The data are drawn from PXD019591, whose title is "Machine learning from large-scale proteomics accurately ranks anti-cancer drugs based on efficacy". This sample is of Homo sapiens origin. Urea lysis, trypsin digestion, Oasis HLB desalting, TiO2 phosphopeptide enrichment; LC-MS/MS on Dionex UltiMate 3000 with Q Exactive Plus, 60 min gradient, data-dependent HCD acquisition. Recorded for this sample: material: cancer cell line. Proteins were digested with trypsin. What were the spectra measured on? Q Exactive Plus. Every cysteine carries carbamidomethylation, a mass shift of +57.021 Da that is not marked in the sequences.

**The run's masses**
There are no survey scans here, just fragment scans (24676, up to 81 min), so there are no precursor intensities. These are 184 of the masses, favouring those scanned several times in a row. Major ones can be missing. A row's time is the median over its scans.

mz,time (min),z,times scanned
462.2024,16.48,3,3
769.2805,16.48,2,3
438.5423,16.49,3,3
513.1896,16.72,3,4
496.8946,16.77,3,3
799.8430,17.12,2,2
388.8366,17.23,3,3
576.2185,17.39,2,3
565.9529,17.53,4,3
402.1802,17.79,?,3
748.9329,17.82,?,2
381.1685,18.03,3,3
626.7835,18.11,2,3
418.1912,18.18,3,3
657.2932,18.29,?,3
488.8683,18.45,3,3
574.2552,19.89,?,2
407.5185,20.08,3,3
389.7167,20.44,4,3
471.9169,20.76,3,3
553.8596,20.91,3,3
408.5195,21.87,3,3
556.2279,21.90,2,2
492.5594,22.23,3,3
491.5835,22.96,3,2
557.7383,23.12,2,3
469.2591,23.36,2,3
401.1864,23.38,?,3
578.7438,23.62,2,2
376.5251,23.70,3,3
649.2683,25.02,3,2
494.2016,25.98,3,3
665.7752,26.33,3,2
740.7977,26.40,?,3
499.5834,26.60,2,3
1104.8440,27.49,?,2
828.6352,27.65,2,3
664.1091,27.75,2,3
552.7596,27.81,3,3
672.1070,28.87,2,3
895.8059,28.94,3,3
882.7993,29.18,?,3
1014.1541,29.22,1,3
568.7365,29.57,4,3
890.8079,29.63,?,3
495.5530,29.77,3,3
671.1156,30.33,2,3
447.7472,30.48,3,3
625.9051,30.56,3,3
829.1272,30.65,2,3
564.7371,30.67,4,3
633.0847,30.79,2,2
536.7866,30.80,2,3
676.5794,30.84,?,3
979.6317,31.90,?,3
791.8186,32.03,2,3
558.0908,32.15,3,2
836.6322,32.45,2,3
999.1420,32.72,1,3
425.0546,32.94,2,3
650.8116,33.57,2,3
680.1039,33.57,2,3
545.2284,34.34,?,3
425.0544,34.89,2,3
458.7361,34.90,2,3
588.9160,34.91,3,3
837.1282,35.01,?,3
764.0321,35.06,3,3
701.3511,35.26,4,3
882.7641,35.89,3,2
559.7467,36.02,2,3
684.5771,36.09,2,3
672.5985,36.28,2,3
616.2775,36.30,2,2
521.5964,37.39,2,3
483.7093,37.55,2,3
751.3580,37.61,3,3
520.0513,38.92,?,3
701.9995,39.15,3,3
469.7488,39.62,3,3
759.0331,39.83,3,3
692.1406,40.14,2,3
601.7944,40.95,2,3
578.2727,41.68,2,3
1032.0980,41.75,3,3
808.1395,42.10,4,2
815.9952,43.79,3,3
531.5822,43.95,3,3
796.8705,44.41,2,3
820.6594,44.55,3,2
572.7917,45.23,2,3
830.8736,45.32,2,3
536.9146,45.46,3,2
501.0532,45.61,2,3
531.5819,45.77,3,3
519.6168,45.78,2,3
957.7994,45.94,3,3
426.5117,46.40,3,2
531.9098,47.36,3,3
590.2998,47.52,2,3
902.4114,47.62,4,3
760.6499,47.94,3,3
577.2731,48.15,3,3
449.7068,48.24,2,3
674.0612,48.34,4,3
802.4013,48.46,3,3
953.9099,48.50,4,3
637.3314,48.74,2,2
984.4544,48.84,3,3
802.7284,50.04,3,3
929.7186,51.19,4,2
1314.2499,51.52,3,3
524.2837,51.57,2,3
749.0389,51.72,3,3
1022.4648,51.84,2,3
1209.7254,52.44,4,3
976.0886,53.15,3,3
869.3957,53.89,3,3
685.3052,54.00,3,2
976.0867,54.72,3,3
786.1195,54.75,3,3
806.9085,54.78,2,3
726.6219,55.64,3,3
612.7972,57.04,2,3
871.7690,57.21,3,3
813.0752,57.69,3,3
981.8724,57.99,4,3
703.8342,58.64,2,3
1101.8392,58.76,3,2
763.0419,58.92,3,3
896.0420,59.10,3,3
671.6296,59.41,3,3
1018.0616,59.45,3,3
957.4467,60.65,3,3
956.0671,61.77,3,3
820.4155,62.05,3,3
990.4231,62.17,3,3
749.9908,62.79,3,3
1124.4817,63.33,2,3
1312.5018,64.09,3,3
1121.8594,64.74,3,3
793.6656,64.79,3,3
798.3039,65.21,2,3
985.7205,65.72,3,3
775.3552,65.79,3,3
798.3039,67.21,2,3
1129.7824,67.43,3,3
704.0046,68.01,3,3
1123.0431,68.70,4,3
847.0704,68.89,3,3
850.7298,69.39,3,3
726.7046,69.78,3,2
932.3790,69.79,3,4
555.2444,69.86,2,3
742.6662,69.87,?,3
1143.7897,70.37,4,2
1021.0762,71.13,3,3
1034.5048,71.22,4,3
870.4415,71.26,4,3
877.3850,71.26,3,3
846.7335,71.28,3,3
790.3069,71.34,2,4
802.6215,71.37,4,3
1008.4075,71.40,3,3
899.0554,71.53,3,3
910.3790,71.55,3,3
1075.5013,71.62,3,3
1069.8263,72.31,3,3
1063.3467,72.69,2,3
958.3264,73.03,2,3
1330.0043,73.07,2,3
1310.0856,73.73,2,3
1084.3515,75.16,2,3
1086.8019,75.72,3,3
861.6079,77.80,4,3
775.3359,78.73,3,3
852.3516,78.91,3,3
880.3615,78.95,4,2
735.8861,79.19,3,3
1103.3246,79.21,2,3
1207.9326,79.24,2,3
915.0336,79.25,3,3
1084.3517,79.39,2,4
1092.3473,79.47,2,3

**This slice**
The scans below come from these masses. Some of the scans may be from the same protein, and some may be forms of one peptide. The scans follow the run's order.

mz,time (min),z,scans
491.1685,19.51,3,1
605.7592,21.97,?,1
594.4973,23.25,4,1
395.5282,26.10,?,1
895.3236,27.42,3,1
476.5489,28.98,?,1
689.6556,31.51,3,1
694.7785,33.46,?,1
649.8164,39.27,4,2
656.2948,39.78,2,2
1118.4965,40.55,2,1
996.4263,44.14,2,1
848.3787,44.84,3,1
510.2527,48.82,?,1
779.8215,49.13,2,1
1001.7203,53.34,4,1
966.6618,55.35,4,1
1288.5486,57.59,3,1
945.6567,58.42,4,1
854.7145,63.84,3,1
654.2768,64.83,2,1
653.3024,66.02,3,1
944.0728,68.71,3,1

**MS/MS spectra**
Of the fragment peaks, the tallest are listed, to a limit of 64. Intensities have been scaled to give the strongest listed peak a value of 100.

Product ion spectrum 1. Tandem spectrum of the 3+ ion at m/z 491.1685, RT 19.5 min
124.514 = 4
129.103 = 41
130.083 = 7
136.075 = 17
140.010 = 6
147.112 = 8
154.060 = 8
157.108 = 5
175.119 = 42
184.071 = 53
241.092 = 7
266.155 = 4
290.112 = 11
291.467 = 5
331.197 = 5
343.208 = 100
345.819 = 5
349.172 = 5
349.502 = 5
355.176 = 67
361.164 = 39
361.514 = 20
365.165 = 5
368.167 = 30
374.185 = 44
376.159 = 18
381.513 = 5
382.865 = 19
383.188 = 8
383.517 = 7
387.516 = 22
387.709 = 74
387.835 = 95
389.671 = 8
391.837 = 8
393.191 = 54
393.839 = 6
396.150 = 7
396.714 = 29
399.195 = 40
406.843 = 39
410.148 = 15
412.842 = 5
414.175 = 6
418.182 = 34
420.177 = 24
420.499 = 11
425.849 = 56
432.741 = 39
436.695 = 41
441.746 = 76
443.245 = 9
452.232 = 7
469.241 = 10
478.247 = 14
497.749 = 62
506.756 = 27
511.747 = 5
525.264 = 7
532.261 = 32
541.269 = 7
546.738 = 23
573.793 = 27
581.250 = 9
Peak annotations: no ion series assigned
Candidate: not identified

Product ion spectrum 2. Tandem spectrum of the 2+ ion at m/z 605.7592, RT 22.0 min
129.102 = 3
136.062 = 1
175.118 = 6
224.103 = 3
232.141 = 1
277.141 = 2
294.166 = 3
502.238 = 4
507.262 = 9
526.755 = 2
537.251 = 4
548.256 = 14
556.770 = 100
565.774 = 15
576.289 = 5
Peak annotations: 175.12 (y1) | 232.14 (y2) | 507.26 (y4) | 294.17 (b2) | 537.25 (b4) | 576.29 (y5-98) | 277.14 (b2-17) | 556.77 (p-98^2)
Candidate: HRQDS(ph)FQGR
Probability: 99%
Alternative assignments: -

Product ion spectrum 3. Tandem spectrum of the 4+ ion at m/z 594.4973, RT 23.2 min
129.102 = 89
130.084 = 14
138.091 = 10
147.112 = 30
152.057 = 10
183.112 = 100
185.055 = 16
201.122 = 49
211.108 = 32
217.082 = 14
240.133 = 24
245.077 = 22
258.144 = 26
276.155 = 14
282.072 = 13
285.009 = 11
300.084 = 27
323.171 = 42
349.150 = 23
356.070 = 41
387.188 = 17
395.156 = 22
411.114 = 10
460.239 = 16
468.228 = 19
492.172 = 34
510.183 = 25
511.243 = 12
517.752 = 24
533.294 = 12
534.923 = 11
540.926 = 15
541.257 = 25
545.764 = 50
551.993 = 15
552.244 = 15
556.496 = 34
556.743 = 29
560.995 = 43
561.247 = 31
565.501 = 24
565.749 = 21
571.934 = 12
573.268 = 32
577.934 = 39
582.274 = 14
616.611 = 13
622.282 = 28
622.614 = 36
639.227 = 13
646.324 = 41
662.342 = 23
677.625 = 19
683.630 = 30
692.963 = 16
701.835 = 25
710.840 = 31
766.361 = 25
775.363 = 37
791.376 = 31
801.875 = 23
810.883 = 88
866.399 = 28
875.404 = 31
Peak annotations: no ion series assigned
Candidate: unknown

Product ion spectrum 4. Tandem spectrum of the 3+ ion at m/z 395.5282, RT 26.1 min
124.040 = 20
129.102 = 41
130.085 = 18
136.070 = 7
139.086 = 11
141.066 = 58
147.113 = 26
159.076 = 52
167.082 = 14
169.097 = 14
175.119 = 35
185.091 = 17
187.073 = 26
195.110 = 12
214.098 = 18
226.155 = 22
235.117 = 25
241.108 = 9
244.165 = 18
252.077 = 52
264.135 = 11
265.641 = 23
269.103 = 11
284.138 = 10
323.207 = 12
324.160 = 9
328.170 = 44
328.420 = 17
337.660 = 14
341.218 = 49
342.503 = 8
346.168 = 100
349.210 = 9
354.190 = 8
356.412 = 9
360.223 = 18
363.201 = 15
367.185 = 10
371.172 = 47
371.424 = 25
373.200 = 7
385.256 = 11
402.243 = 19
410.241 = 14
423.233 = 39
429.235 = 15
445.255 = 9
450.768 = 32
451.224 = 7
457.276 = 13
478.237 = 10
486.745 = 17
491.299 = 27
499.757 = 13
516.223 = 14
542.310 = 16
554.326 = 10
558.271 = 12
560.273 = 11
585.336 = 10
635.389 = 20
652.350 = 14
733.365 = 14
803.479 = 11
Peak annotations: 147.11 (y1) | 244.17 (y2) | 341.22 (y3) | 733.37 (y6) | 367.19 (y6^2) | 451.22 (y8^2) | 499.76 (y9^2) | 187.07 (b2) | 129.10 (y1-18) | 130.09 (y1-17) | 226.16 (y2-18) | 323.21 (y3-18) | 410.24 (y4-98) | 635.39 (y6-98) | 803.48 (y8-98) | 402.24 (y8-98^2) | 450.77 (y9-98^2) | 159.08 (a2) | 363.20 (internal PPAP) | 491.30 (internal PPAPK)
Candidate: GEPPAPKS(ph)PPK
Probability: 99%
Alternative assignments: -

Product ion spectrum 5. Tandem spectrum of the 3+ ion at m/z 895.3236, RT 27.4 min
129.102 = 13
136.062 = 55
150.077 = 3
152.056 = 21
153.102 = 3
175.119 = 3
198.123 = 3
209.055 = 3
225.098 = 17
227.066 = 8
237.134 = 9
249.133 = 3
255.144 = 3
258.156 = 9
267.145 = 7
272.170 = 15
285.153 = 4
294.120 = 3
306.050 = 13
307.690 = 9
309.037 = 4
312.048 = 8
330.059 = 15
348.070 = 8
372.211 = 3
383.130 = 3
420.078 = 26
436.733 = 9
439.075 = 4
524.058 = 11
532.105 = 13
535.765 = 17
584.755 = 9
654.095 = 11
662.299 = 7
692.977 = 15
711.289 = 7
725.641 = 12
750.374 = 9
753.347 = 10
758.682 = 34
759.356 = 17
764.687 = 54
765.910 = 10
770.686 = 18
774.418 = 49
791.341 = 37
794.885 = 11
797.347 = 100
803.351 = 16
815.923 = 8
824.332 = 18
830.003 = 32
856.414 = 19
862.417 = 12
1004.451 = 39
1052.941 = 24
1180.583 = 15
Peak annotations: 175.12 (y1) | 272.17 (y2) | 258.16 (y4^2) | 307.69 (y5^2) | 372.21 (y6^2) | 436.73 (y7^2) | 584.76 (y9^2) | 383.13 (b3) | 255.14 (y2-17) | 535.77 (y9-98^2) | 198.12 (b2-18) | 285.15 (b3-98)
Candidate: KSS(ph)PS(ph)KENES(ph)SDS(ph)EEEVSRPR
Probability: 25%
Alternative assignments: KSS(ph)PS(ph)KENESS(ph)DS(ph)EEEVSRPR (15%); KS(ph)SPS(ph)KENES(ph)SDS(ph)EEEVSRPR (15%); KSS(ph)PSKENES(ph)S(ph)DS(ph)EEEVSRPR (10%)
The peaks do not settle the modification site.

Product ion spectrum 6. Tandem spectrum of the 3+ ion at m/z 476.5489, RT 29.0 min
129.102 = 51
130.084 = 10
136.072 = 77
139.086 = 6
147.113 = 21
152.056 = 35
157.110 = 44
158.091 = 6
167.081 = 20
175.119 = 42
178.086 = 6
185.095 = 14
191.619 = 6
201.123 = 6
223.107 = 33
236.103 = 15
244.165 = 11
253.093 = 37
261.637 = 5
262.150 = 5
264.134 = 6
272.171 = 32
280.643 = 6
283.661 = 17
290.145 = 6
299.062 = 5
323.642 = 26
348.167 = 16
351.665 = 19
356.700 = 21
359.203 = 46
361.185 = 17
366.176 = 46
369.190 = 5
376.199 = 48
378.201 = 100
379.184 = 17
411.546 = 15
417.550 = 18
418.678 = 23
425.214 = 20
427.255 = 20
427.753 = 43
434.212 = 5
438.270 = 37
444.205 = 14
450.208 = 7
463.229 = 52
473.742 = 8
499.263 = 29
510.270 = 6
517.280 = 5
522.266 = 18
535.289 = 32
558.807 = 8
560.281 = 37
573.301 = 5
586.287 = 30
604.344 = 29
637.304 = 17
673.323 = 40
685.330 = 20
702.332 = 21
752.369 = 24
Peak annotations: 175.12 (y1) | 262.15 (y2) | 359.20 (y3) | 253.09 (b2) | 366.18 (b3) | 463.23 (b4) | 560.28 (b5) | 280.64 (b5^2) | 158.09 (y1-17) | 499.26 (y5-98) | 586.29 (y6-98) | 673.32 (y7-98) | 348.17 (b3-18)
Candidate: DHLPPPSSAS(ph)PSR
Probability: 80%
Alternative assignments: DHLPPPSS(ph)ASPSR (15%)
The peaks do not settle the modification site.

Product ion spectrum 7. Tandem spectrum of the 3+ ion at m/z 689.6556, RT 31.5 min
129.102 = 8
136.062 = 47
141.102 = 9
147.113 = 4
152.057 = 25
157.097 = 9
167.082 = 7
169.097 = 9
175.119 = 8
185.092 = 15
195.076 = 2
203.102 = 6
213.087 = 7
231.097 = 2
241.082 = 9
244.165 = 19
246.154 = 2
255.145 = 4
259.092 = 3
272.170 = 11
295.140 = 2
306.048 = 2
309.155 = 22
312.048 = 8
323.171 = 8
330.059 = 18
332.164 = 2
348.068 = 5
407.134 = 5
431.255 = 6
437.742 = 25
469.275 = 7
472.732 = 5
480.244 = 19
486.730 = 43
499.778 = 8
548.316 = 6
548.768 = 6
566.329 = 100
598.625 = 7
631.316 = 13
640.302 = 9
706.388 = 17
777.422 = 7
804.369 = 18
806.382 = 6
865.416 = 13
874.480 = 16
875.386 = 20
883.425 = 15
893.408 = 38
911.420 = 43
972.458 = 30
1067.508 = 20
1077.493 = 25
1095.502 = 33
Peak annotations: 147.11 (y1) | 244.17 (y2) | 469.28 (y4) | 566.33 (y5) | 804.37 (y7) | 972.46 (y9) | 486.73 (y9^2) | 231.10 (b2) | 911.42 (b9) | 1095.50 (b11) | 129.10 (y1-18) | 706.39 (y7-98) | 777.42 (y8-98) | 874.48 (y9-98) | 437.74 (y9-98^2) | 213.09 (b2-18) | 806.38 (b8-18) | 893.41 (b9-18) | 1077.49 (b11-18) | 203.10 (a2) | 883.43 (a9) | 1067.51 (a11) | 141.10 (internal PA-28) | 157.10 (internal SP-28) | 167.08 (internal SP-18) | 169.10 (internal PA) | 185.09 (internal SP) | 323.17 (internal PPQ) | 407.13 (internal PAGT(ph))
Candidate: ETPRPEGGSPSPAGT(ph)PPQPK
Probability: 90%
Alternative assignments: -

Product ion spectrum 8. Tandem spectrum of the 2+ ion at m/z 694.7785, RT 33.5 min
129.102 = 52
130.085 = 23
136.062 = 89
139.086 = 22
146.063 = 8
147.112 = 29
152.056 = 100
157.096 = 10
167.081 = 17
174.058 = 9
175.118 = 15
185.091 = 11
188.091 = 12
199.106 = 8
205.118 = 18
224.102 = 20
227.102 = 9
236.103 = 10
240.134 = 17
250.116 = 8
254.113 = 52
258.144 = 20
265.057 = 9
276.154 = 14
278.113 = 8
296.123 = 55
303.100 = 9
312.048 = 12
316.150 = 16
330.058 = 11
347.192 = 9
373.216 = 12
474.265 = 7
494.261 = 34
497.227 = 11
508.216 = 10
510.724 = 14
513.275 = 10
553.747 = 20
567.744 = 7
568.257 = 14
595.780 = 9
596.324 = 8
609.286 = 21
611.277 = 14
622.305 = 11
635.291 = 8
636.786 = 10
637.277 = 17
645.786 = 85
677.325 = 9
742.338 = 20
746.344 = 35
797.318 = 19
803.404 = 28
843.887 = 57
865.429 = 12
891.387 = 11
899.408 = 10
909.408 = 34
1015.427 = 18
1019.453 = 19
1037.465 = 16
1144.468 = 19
Peak annotations: 147.11 (y1) | 276.15 (y2) | 347.19 (y3) | 494.26 (y4) | 609.29 (y5) | 746.34 (y6) | 909.41 (y7) | 1037.47 (y8) | 611.28 (y10^2) | 265.06 (b2) | 129.10 (y1-18) | 130.09 (y1-17) | 258.14 (y2-18) | 1019.45 (y8-18) | 510.72 (y8-17^2) | 553.75 (y9-18^2) | 167.08 (b2-98) | 254.11 (b3-98) | 797.32 (b7-98) | 1015.43 (b9-98) | 508.22 (b9-98^2) | 1144.47 (b10-98) | 645.79 (p-98^2) | 157.10 (internal PS-28) | 185.09 (internal PS)
Candidate: S(ph)PSQYHDFAEK
Probability: 65%
Alternative assignments: SPS(ph)QYHDFAEK (35%)
The peaks do not settle the modification site.

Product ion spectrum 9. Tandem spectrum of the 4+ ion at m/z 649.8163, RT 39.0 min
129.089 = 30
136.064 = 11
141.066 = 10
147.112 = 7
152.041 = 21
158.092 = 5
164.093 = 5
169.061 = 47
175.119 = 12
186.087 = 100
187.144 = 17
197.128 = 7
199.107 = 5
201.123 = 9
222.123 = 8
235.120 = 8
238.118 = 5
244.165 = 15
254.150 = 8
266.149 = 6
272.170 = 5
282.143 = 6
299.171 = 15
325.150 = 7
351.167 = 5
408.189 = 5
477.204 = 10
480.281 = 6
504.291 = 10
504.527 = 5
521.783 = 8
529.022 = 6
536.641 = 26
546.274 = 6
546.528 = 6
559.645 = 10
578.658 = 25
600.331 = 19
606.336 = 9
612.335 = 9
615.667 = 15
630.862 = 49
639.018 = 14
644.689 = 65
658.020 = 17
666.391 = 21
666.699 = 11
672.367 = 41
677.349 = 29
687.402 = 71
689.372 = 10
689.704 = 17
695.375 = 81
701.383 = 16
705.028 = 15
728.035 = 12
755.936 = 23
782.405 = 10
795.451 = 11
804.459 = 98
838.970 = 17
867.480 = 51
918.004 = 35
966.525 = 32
Peak annotations: 175.12 (y1) | 666.39 (y6) | 480.28 (y8^2) | 630.86 (y11^2) | 687.40 (y12^2) | 755.94 (y13^2) | 504.29 (y13^3) | 804.46 (y14^2) | 536.64 (y14^3) | 677.35 (y18^3) | 186.09 (b2) | 299.17 (b3) | 795.45 (y14-18^2) | 838.97 (y15-98^2) | 867.48 (y16-98^2) | 918.00 (y17-98^2) | 966.53 (y18-98^2) | 169.06 (b2-17) | 282.14 (b3-17) | 158.09 (a2) | 199.11 (internal PT) | 201.12 (internal LS) | 235.12 (internal PH)
Candidate: GQLST(ph)PTGS(ph)PHLTTVHRPLPPSR
Probability: 70%
Alternative assignments: GQLS(ph)TPTGS(ph)PHLTTVHRPLPPSR (30%)
The peaks do not settle the modification site.

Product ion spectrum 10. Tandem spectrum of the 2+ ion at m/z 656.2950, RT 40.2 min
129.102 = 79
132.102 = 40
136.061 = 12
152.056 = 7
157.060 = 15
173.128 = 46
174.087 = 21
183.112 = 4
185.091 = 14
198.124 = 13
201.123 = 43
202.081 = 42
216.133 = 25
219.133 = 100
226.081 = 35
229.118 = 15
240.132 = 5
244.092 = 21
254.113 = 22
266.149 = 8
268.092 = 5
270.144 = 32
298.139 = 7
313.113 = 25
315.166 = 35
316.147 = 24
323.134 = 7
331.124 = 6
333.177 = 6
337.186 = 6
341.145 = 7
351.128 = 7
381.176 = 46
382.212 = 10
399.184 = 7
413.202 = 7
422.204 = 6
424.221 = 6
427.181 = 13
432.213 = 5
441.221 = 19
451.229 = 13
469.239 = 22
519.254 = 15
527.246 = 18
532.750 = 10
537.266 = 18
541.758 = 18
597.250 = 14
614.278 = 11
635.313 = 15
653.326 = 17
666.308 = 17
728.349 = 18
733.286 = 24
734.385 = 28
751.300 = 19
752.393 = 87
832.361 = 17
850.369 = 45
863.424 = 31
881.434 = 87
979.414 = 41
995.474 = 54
Peak annotations: 132.10 (y1) | 219.13 (y2) | 333.18 (y3) | 216.13 (b2) | 751.30 (b7) | 850.37 (b8) | 979.41 (b9) | 201.12 (y2-18) | 315.17 (y3-18) | 316.15 (y3-17) | 728.35 (y7-17) | 198.12 (b2-18) | 382.21 (b4-18) | 469.24 (b5-98) | 653.33 (b7-98) | 733.29 (b7-18) | 752.39 (b8-98) | 832.36 (b8-18) | 881.43 (b9-98) | 441.22 (b9-98^2) | 995.47 (b10-98) | 541.76 (b11-98^2) | 174.09 (internal NS-28) | 185.09 (internal SP) | 202.08 (internal NS) | 226.08 (internal EN-18) | 229.12 (internal VE) | 244.09 (internal EN) | 313.11 (internal ENS-18) | 331.12 (internal ENS) | 413.20 (internal PSVE) | 527.25 (internal PSVEN) | 614.28 (internal PSVENS)
Candidate: KSPSS(ph)PSVENSI
Probability: 70%
Alternative assignments: KSPS(ph)SPSVENSI (15%); KS(ph)PSSPSVENSI (10%)
The peaks do not settle the modification site.

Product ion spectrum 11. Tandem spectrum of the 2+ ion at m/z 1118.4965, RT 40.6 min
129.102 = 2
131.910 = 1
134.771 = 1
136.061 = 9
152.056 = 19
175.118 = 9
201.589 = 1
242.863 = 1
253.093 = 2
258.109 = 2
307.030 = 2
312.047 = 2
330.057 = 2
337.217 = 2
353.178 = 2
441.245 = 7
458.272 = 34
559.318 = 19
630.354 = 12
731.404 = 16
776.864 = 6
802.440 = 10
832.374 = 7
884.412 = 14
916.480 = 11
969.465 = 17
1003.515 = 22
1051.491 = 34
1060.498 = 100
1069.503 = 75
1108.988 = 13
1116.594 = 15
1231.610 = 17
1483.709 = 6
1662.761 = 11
Peak annotations: 175.12 (y1) | 458.27 (y4) | 559.32 (y5) | 630.35 (y6) | 731.40 (y7) | 802.44 (y8) | 916.48 (y9) | 1003.52 (y10) | 1116.59 (y11) | 1231.61 (y12) | 1483.71 (y14) | 258.11 (b3) | 441.25 (y4-17) | 776.86 (y15-98^2) | 884.41 (y17-98^2) | 969.47 (y19-98^2) | 353.18 (b4-18) | 1069.50 (p-98^2) | 253.09 (internal HD)
Candidate: EAGLSQS(ph)HDDLSNATATPSVR
Probability: 85%
Alternative assignments: EAGLS(ph)QSHDDLSNATATPSVR (15%)
The peaks do not settle the modification site.

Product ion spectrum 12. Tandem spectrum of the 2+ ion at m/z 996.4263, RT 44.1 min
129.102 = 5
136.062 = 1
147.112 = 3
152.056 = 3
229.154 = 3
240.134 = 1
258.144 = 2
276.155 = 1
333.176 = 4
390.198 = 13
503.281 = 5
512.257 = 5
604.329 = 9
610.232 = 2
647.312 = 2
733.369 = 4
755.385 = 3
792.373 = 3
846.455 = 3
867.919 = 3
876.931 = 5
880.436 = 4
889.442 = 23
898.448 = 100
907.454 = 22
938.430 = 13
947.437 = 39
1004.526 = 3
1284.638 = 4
Peak annotations: 147.11 (y1) | 276.16 (y2) | 333.18 (y3) | 390.20 (y4) | 503.28 (y5) | 604.33 (y6) | 733.37 (y7) | 846.46 (y8) | 1004.53 (y10) | 610.23 (b5) | 129.10 (y1-18) | 258.14 (y2-18) | 1284.64 (y13-98) | 512.26 (b5-98) | 947.44 (p-98^2)
Candidate: AS(ph)QSRPNS(ph)SALETLGGEK
Probability: 60%
Alternative assignments: ASQS(ph)RPNS(ph)SALETLGGEK (30%); AS(ph)QSRPNSS(ph)ALETLGGEK (5%)
The peaks do not settle the modification site.

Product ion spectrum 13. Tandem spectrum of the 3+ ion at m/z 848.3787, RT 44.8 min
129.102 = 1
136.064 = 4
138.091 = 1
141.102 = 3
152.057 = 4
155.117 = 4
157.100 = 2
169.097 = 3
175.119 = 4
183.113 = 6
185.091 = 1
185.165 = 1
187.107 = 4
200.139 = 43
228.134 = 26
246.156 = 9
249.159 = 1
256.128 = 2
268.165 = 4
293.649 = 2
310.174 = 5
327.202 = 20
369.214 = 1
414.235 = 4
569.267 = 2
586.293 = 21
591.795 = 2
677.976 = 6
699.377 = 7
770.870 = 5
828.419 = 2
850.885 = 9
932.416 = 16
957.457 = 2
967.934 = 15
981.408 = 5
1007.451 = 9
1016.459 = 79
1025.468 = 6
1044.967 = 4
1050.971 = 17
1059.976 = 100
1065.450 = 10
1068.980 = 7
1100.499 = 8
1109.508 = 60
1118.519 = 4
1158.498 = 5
Peak annotations: 175.12 (y1) | 246.16 (y2) | 586.29 (y6) | 293.65 (y6^2) | 699.38 (y7) | 828.42 (y8) | 957.46 (y9) | 981.41 (y16^2) | 1065.45 (y18^2) | 1158.50 (y20^2) | 228.13 (b2) | 327.20 (b3) | 414.24 (b4) | 569.27 (y6-17) | 591.80 (y11-98^2) | 770.87 (y14-98^2) | 850.89 (y15-98^2) | 932.42 (y16-98^2) | 967.93 (y17-98^2) | 1016.46 (y18-98^2) | 1059.98 (y19-98^2) | 1109.51 (y20-98^2) | 310.17 (b3-17) | 1100.50 (b20-98^2) | 200.14 (a2) | 141.10 (internal PA-28) | 169.10 (internal PA) | 185.09 (internal SP) | 187.11 (internal VS) | 256.13 (internal SPA) | 268.17 (internal IPG)
Candidate: NLVSPAYCTQES(ph)REEIPGGEAR
Probability: 90%
Alternative assignments: NLVSPAYCT(ph)QESREEIPGGEAR (5%)
The peaks do not settle the modification site.

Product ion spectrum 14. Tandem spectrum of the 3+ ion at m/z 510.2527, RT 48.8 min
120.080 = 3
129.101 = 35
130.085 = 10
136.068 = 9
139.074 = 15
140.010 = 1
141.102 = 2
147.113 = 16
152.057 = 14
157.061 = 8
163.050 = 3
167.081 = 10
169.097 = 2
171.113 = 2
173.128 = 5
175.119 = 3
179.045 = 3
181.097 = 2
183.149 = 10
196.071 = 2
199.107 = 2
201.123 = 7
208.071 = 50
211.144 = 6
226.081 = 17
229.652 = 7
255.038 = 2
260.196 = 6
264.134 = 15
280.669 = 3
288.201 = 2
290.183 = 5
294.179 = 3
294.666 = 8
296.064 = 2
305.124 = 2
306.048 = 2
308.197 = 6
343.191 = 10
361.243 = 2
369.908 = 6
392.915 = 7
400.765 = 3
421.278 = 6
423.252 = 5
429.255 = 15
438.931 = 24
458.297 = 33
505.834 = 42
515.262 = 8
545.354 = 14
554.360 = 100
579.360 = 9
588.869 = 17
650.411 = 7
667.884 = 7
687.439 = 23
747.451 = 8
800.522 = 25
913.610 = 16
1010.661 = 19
Peak annotations: 147.11 (y1) | 260.20 (y2) | 361.24 (y3) | 458.30 (y4) | 229.65 (y4^2) | 687.44 (y6) | 800.52 (y7) | 400.77 (y7^2) | 913.61 (y8) | 1010.66 (y9) | 505.83 (y9^2) | 554.36 (y10^2) | 369.91 (y10^3) | 255.04 (b2) | 129.10 (y1-18) | 130.09 (y1-17) | 545.35 (y10-18^2) | 588.87 (y11-98^2) | 157.06 (b2-98) | 140.01 (a1) | 171.11 (internal PT-28) | 181.10 (internal PT-18) | 183.15 (internal PI-28) | 199.11 (internal PT) | 211.14 (internal PI) | 308.20 (internal PPI) | 421.28 (internal PPIL)
Candidate: S(ph)SS(ph)PPILTKPTLK
Probability: 60%
Alternative assignments: SS(ph)S(ph)PPILTKPTLK (40%)
The peaks do not settle the modification site.

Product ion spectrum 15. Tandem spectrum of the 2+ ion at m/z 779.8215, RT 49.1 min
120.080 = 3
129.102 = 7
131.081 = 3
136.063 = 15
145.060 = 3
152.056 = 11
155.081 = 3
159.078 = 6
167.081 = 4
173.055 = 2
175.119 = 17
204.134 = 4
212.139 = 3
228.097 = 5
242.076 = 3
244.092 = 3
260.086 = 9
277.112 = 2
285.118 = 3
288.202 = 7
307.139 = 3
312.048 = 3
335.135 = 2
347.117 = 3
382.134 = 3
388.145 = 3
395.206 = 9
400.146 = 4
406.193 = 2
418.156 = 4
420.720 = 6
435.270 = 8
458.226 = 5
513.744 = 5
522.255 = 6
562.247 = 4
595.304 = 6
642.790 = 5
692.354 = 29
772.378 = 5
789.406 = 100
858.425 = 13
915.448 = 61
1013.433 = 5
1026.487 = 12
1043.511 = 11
Peak annotations: 175.12 (y1) | 288.20 (y2) | 435.27 (y3) | 595.30 (y4) | 692.35 (y5) | 789.41 (y6) | 1013.43 (y8) | 159.08 (b2) | 418.16 (b5) | 772.38 (y6-17) | 858.43 (y7-98) | 915.45 (y8-98) | 458.23 (y8-98^2) | 1043.51 (y9-98) | 522.26 (y9-98^2) | 228.10 (b3-18) | 285.12 (b4-18) | 400.15 (b5-18) | 131.08 (a2) | 145.06 (internal SG) | 173.06 (internal GD) | 242.08 (internal SGD-18) | 244.09 (internal DQ) | 260.09 (internal SGD) | 347.12 (internal SSGD) | 388.15 (internal SGDQ) | 120.08 (imm. F)
Candidate: ASSGDQGS(ph)PPCFLR
Probability: 99%
Alternative assignments: -

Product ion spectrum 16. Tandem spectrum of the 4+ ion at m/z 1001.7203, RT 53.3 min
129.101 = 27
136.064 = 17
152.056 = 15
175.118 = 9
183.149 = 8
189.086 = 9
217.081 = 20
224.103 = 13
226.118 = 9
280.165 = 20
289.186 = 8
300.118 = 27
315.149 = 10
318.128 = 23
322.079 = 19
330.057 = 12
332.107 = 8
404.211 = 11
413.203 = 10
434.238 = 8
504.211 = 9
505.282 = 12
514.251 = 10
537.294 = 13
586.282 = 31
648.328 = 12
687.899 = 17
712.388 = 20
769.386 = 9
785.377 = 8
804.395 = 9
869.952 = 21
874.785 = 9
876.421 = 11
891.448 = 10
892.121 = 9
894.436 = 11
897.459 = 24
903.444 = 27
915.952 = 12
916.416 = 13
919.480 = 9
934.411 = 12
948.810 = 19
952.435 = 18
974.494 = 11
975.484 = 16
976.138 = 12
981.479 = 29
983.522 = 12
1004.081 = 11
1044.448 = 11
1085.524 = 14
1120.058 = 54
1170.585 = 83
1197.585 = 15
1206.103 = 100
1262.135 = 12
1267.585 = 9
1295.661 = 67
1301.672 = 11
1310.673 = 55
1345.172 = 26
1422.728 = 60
Peak annotations: 289.19 (y3) | 404.21 (y4) | 769.39 (y7) | 1085.52 (y11) | 1295.66 (y13) | 648.33 (y13^2) | 712.39 (y14^2) | 869.95 (y17^2) | 919.48 (y18^2) | 983.52 (y19^2) | 1120.06 (y22^2) | 1170.59 (y23^2) | 1206.10 (y24^2) | 804.40 (y24^3) | 981.48 (y29^3) | 217.08 (b2) | 318.13 (b3) | 934.41 (b9) | 129.10 (y1-18) | 894.44 (y9-17) | 974.49 (y19-18^2) | 1197.59 (y24-17^2) | 1422.73 (y29-98^2) | 300.12 (b3-18) | 413.20 (b4-18) | 514.25 (b5-18) | 1044.45 (b10-18) | 189.09 (a2) | 226.12 (internal QP) | 322.08 (internal PGS(ph)) | 332.11 (internal SED)
Candidate: SETLTSEDAQPGS(ph)PLATGTDQVSLDKPLSSAAHLDDAAK
Probability: 85%
Alternative assignments: -

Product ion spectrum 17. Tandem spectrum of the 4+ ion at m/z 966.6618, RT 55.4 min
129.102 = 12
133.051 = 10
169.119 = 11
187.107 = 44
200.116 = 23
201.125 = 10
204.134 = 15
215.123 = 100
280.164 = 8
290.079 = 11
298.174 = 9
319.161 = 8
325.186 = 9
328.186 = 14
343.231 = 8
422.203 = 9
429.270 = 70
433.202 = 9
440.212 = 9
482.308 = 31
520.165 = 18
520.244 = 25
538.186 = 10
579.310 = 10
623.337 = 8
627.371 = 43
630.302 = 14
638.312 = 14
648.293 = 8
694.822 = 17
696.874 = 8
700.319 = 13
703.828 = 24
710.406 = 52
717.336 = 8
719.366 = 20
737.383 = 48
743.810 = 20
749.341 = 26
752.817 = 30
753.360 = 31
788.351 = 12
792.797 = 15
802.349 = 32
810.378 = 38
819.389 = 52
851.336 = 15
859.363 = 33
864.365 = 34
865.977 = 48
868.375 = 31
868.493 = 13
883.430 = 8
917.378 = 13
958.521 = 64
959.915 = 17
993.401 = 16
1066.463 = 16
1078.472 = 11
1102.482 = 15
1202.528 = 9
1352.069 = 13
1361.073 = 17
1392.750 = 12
Peak annotations: 204.13 (y2) | 319.16 (y3) | 433.20 (y4) | 648.29 (y6) | 749.34 (y7) | 864.37 (y8) | 993.40 (y9) | 328.19 (b3) | 630.30 (b6) | 717.34 (b7) | 129.10 (y1-18) | 959.92 (y18-98^2) | 1102.48 (y21-98^2) | 1202.53 (y23-98^2) | 700.32 (b7-17) | 187.11 (a2)
Candidate: DVISNTSDVIGTCEAADVAQKVDEDS(ph)AEDTQSNDGK
Probability: 90%
Alternative assignments: -

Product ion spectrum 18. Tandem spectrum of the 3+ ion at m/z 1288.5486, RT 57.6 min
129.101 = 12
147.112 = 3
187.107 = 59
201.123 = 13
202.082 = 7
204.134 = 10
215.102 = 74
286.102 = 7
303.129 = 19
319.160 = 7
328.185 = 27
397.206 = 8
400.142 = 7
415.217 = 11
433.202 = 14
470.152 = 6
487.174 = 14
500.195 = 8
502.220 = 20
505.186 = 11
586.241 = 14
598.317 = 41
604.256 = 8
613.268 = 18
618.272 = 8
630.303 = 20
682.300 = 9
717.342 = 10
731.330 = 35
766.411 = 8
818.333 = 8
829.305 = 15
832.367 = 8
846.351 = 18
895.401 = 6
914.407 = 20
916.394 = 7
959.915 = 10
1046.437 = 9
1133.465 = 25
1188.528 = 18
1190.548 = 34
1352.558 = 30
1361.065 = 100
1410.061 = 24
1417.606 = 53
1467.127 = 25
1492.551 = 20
The same neutral mass as scan 17, at another charge, but 2 min later. A modification may sit on another residue here, which would move the fragments between the two sites. Shared peaks include scan 17's b3, b6, b7, y2, y3 and y4.
Peak annotations: 147.11 (y1) | 204.13 (y2) | 319.16 (y3) | 433.20 (y4) | 829.31 (y7) | 215.10 (b2) | 328.19 (b3) | 415.22 (b4) | 630.30 (b6) | 717.34 (b7) | 832.37 (b8) | 129.10 (y1-18) | 502.22 (y5-98) | 731.33 (y7-98) | 846.35 (y8-98) | 1046.44 (y10-98) | 1133.47 (y11-98) | 1492.55 (y14-98) | 959.92 (y18-98^2) | 397.21 (b4-18) | 914.41 (b9-17) | 187.11 (a2) | 201.12 (internal IS) | 202.08 (internal SN) | 303.13 (internal SNT)
Candidate: DVISNTSDVIGTCEAADVAQKVDEDSAEDTQS(ph)NDGK
Probability: 90%
Alternative assignments: DVISNTSDVIGTCEAADVAQKVDEDSAEDT(ph)QSNDGK (5%)
The peaks do not settle the modification site.

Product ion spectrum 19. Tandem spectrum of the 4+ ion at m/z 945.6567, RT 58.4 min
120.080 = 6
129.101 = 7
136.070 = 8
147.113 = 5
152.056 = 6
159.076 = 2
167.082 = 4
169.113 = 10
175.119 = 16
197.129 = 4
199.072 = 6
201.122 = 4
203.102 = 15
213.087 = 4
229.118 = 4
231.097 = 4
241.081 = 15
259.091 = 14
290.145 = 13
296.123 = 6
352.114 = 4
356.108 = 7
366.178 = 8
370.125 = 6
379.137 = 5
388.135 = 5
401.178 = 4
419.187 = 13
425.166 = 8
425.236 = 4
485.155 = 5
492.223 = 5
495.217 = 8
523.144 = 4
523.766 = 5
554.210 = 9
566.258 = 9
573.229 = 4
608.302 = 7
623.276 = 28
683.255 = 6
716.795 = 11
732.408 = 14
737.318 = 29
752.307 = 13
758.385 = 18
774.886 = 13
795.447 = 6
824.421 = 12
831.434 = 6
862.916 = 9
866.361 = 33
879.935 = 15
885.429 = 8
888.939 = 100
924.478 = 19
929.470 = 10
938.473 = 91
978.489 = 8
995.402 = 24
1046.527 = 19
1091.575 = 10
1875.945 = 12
Peak annotations: 175.12 (y1) | 290.15 (y2) | 419.19 (y3) | 566.26 (y4) | 623.28 (y5) | 737.32 (y6) | 866.36 (y7) | 995.40 (y8) | 229.12 (b2) | 366.18 (b3) | 495.22 (b4) | 608.30 (b5) | 978.49 (b8) | 1091.58 (b9) | 831.43 (b14^2) | 888.94 (b15^2) | 1875.95 (b16) | 938.47 (b16^2) | 401.18 (y3-18) | 554.21 (y9-17^2) | 683.26 (y11-17^2) | 758.39 (b13-17^2) | 879.94 (b15-18^2) | 929.47 (b16-18^2) | 201.12 (a2) | 197.13 (internal VP) | 231.10 (internal EE-28) | 241.08 (internal EE-18) | 259.09 (internal EE) | 370.13 (internal EEE-18) | 388.14 (internal EEE) | 523.14 (internal PS(ph)EE) | 120.08 (imm. F)
Candidate: IDHELQELLIDRGEDVPS(ph)EEEEEEENGFEDR
Probability: 99%
Alternative assignments: -

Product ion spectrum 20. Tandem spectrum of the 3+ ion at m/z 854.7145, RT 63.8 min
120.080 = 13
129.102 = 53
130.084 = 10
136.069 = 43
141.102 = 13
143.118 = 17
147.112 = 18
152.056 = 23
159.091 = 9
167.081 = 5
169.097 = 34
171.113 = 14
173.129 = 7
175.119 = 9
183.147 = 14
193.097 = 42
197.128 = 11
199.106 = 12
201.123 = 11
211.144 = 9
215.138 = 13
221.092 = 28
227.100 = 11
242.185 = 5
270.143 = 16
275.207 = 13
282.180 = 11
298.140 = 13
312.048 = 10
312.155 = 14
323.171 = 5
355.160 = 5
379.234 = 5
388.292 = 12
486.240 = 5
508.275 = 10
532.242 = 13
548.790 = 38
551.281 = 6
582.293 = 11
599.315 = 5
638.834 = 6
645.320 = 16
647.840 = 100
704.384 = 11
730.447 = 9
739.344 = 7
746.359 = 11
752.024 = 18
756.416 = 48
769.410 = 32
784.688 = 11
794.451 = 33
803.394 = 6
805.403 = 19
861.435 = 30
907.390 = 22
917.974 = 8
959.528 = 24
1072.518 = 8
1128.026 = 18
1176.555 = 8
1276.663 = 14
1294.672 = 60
Peak annotations: 147.11 (y1) | 275.21 (y2) | 388.29 (y3) | 730.45 (y6) | 548.79 (y10^2) | 599.32 (y11^2) | 1294.67 (y12) | 647.84 (y12^2) | 704.38 (y13^2) | 221.09 (b2) | 129.10 (y1-18) | 1276.66 (y12-18) | 638.83 (y12-18^2) | 861.44 (y16-98^2) | 917.97 (y17-98^2) | 532.24 (b5-98) | 645.32 (b6-98) | 193.10 (a2)
Candidate: GYLT(ph)DLNS(ph)MIPTHGGDINDIKK
Probability: 99%
Alternative assignments: -

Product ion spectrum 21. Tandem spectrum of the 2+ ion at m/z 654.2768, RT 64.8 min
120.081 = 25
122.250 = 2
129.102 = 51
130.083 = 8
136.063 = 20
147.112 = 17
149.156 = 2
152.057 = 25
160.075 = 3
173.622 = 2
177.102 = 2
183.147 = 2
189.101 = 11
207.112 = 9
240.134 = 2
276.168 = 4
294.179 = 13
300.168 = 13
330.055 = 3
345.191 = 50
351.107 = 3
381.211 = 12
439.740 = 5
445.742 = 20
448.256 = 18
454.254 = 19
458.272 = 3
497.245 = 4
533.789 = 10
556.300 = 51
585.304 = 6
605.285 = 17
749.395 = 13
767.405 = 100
Peak annotations: no ion series assigned
Candidate: none found

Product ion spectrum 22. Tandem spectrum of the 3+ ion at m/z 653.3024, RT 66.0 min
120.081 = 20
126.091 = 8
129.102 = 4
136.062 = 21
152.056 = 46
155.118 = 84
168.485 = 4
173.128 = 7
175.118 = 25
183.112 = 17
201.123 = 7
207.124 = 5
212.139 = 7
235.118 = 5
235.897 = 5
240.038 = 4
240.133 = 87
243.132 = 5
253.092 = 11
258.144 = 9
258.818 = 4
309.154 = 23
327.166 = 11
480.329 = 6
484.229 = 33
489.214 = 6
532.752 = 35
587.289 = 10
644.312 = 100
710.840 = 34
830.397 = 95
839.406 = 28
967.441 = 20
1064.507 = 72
Peak annotations: 175.12 (y1) | 587.29 (y4) | 644.31 (y5) | 830.40 (y6) | 967.44 (y7) | 484.23 (y7^2) | 1064.51 (y8) | 532.75 (y8^2) | 710.84 (y11^2) | 839.41 (y14^2) | 183.11 (b2-98) | 240.13 (b3-98) | 327.17 (b4-98) | 253.09 (a2) | 173.13 (internal SL-28) | 201.12 (internal SL) | 207.12 (internal PH-28) | 235.12 (internal PH) | 243.13 (internal LE) | 258.14 (internal IGS)
Candidate: S(ph)IGSLLENPHWGPWER
Probability: 95%
Alternative assignments: SIGS(ph)LLENPHWGPWER (5%)
The peaks do not settle the modification site.

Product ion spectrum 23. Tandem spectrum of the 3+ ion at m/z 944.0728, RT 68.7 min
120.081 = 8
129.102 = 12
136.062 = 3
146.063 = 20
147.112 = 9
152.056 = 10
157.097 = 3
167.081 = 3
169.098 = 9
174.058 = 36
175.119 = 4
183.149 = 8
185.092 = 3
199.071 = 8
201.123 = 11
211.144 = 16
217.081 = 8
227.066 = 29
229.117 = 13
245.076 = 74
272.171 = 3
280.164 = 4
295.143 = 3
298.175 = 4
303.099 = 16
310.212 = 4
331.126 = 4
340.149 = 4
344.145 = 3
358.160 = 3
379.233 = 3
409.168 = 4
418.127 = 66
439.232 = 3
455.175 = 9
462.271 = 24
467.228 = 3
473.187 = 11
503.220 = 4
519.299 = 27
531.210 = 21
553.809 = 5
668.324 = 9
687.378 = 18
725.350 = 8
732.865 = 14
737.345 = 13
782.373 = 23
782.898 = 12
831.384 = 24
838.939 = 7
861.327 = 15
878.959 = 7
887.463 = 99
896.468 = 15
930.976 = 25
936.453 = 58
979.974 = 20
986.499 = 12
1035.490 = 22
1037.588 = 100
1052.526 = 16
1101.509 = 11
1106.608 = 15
Peak annotations: 147.11 (y1) | 462.27 (y4) | 687.38 (y6) | 1037.59 (y9) | 519.30 (y9^2) | 174.06 (b1) | 303.10 (b2) | 418.13 (b3) | 531.21 (b4) | 861.33 (b7) | 129.10 (y1-18) | 1106.61 (y10-98) | 553.81 (y10-98^2) | 831.38 (y15-98^2) | 936.45 (y17-98^2) | 979.97 (y18-98^2) | 1101.51 (y20-98^2) | 146.06 (a1) | 503.22 (a4) | 157.10 (internal SP-28) | 167.08 (internal SP-18) | 169.10 (internal PA) | 183.15 (internal PL-28) | 185.09 (internal SP) | 201.12 (internal DL-28) | 211.14 (internal PL) | 217.08 (internal ED-28) | 227.07 (internal ED-18) | 229.12 (internal DL) | 245.08 (internal ED) | 280.16 (internal SPL-18) | 298.18 (internal SPL) | 310.21 (internal PLV) | 331.13 (internal DQS) | 340.15 (internal EDL-18) | 344.15 (internal DLD) | 358.16 (internal EDL) | 473.19 (internal EDLD) | 120.08 (imm. F)
Candidate: (ac)-MEDLDQSPLVS(ph)SSDS(ph)PPRPQPAFK
Probability: 55%
Alternative assignments: (ac)-MEDLDQSPLVSSS(ph)DS(ph)PPRPQPAFK (20%); (ac)-MEDLDQSPLVSS(ph)SDS(ph)PPRPQPAFK (20%)
The peaks do not settle the modification site.

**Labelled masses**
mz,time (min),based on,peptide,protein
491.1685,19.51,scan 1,unknown,-
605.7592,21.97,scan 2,HRQDS(ph)FQGR,PHACTR3
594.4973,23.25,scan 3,unknown,-
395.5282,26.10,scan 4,GEPPAPKS(ph)PPK,FMNL1
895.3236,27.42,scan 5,KSS(ph)PS(ph)KENES(ph)SDS(ph)EEEVSRPR (only a guess),"NIPBL, if the peptide is right"
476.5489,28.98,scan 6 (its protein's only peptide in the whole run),DHLPPPSSAS(ph)PSR (site uncertain),UVSSA (rests on one peptide)
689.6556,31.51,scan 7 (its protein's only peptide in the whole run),ETPRPEGGSPSPAGT(ph)PPQPK,JPH2 (rests on one peptide)
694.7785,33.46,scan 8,S(ph)PSQYHDFAEK (site uncertain),TCF20
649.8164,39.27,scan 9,GQLST(ph)PTGS(ph)PHLTTVHRPLPPSR (site uncertain),PHACTR3
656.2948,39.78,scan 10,KSPSS(ph)PSVENSI (site uncertain),IPCEF1 (or a close relative)
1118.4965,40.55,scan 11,EAGLSQS(ph)HDDLSNATATPSVR (site uncertain),C2CD2L
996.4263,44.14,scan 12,AS(ph)QSRPNS(ph)SALETLGGEK (site uncertain),STK10
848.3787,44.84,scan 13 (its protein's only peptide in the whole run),NLVSPAYCTQES(ph)REEIPGGEAR (site uncertain),TXLNG (rests on one peptide)
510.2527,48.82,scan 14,S(ph)SS(ph)PPILTKPTLK (site uncertain),KAT6A
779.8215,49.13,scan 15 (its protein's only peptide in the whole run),ASSGDQGS(ph)PPCFLR,OBSL1 (rests on one peptide)
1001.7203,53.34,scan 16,SETLTSEDAQPGS(ph)PLATGTDQVSLDKPLSSAAHLDDAAK,PHACTR3
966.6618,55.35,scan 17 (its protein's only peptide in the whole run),DVISNTSDVIGTCEAADVAQKVDEDS(ph)AEDTQSNDGK,SLK (rests on one peptide)
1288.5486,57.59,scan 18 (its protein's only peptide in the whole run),DVISNTSDVIGTCEAADVAQKVDEDSAEDTQS(ph)NDGK (site uncertain),SLK (rests on one peptide)
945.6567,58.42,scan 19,IDHELQELLIDRGEDVPS(ph)EEEEEEENGFEDR,NOB1
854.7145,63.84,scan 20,GYLT(ph)DLNS(ph)MIPTHGGDINDIKK,PRPF6
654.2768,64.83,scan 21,unknown,-
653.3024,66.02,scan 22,S(ph)IGSLLENPHWGPWER (site uncertain),TCF20
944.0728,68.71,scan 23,(ac)-MEDLDQSPLVS(ph)SSDS(ph)PPRPQPAFK (site uncertain),RTN4

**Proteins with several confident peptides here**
- Scans 2, 9 and 16: 3 peptides of Phosphatase and actin regulator 3 (PHACTR3, Q96KR7). These scans cover residues 144-182, 270-292 and 305-313 of its 559 residues.
- Scans 8 and 22: 2 peptides of Transcription factor 20 (TCF20, Q9UGU0). These scans cover residues 807-822 and 1005-1015 of its 1960 residues.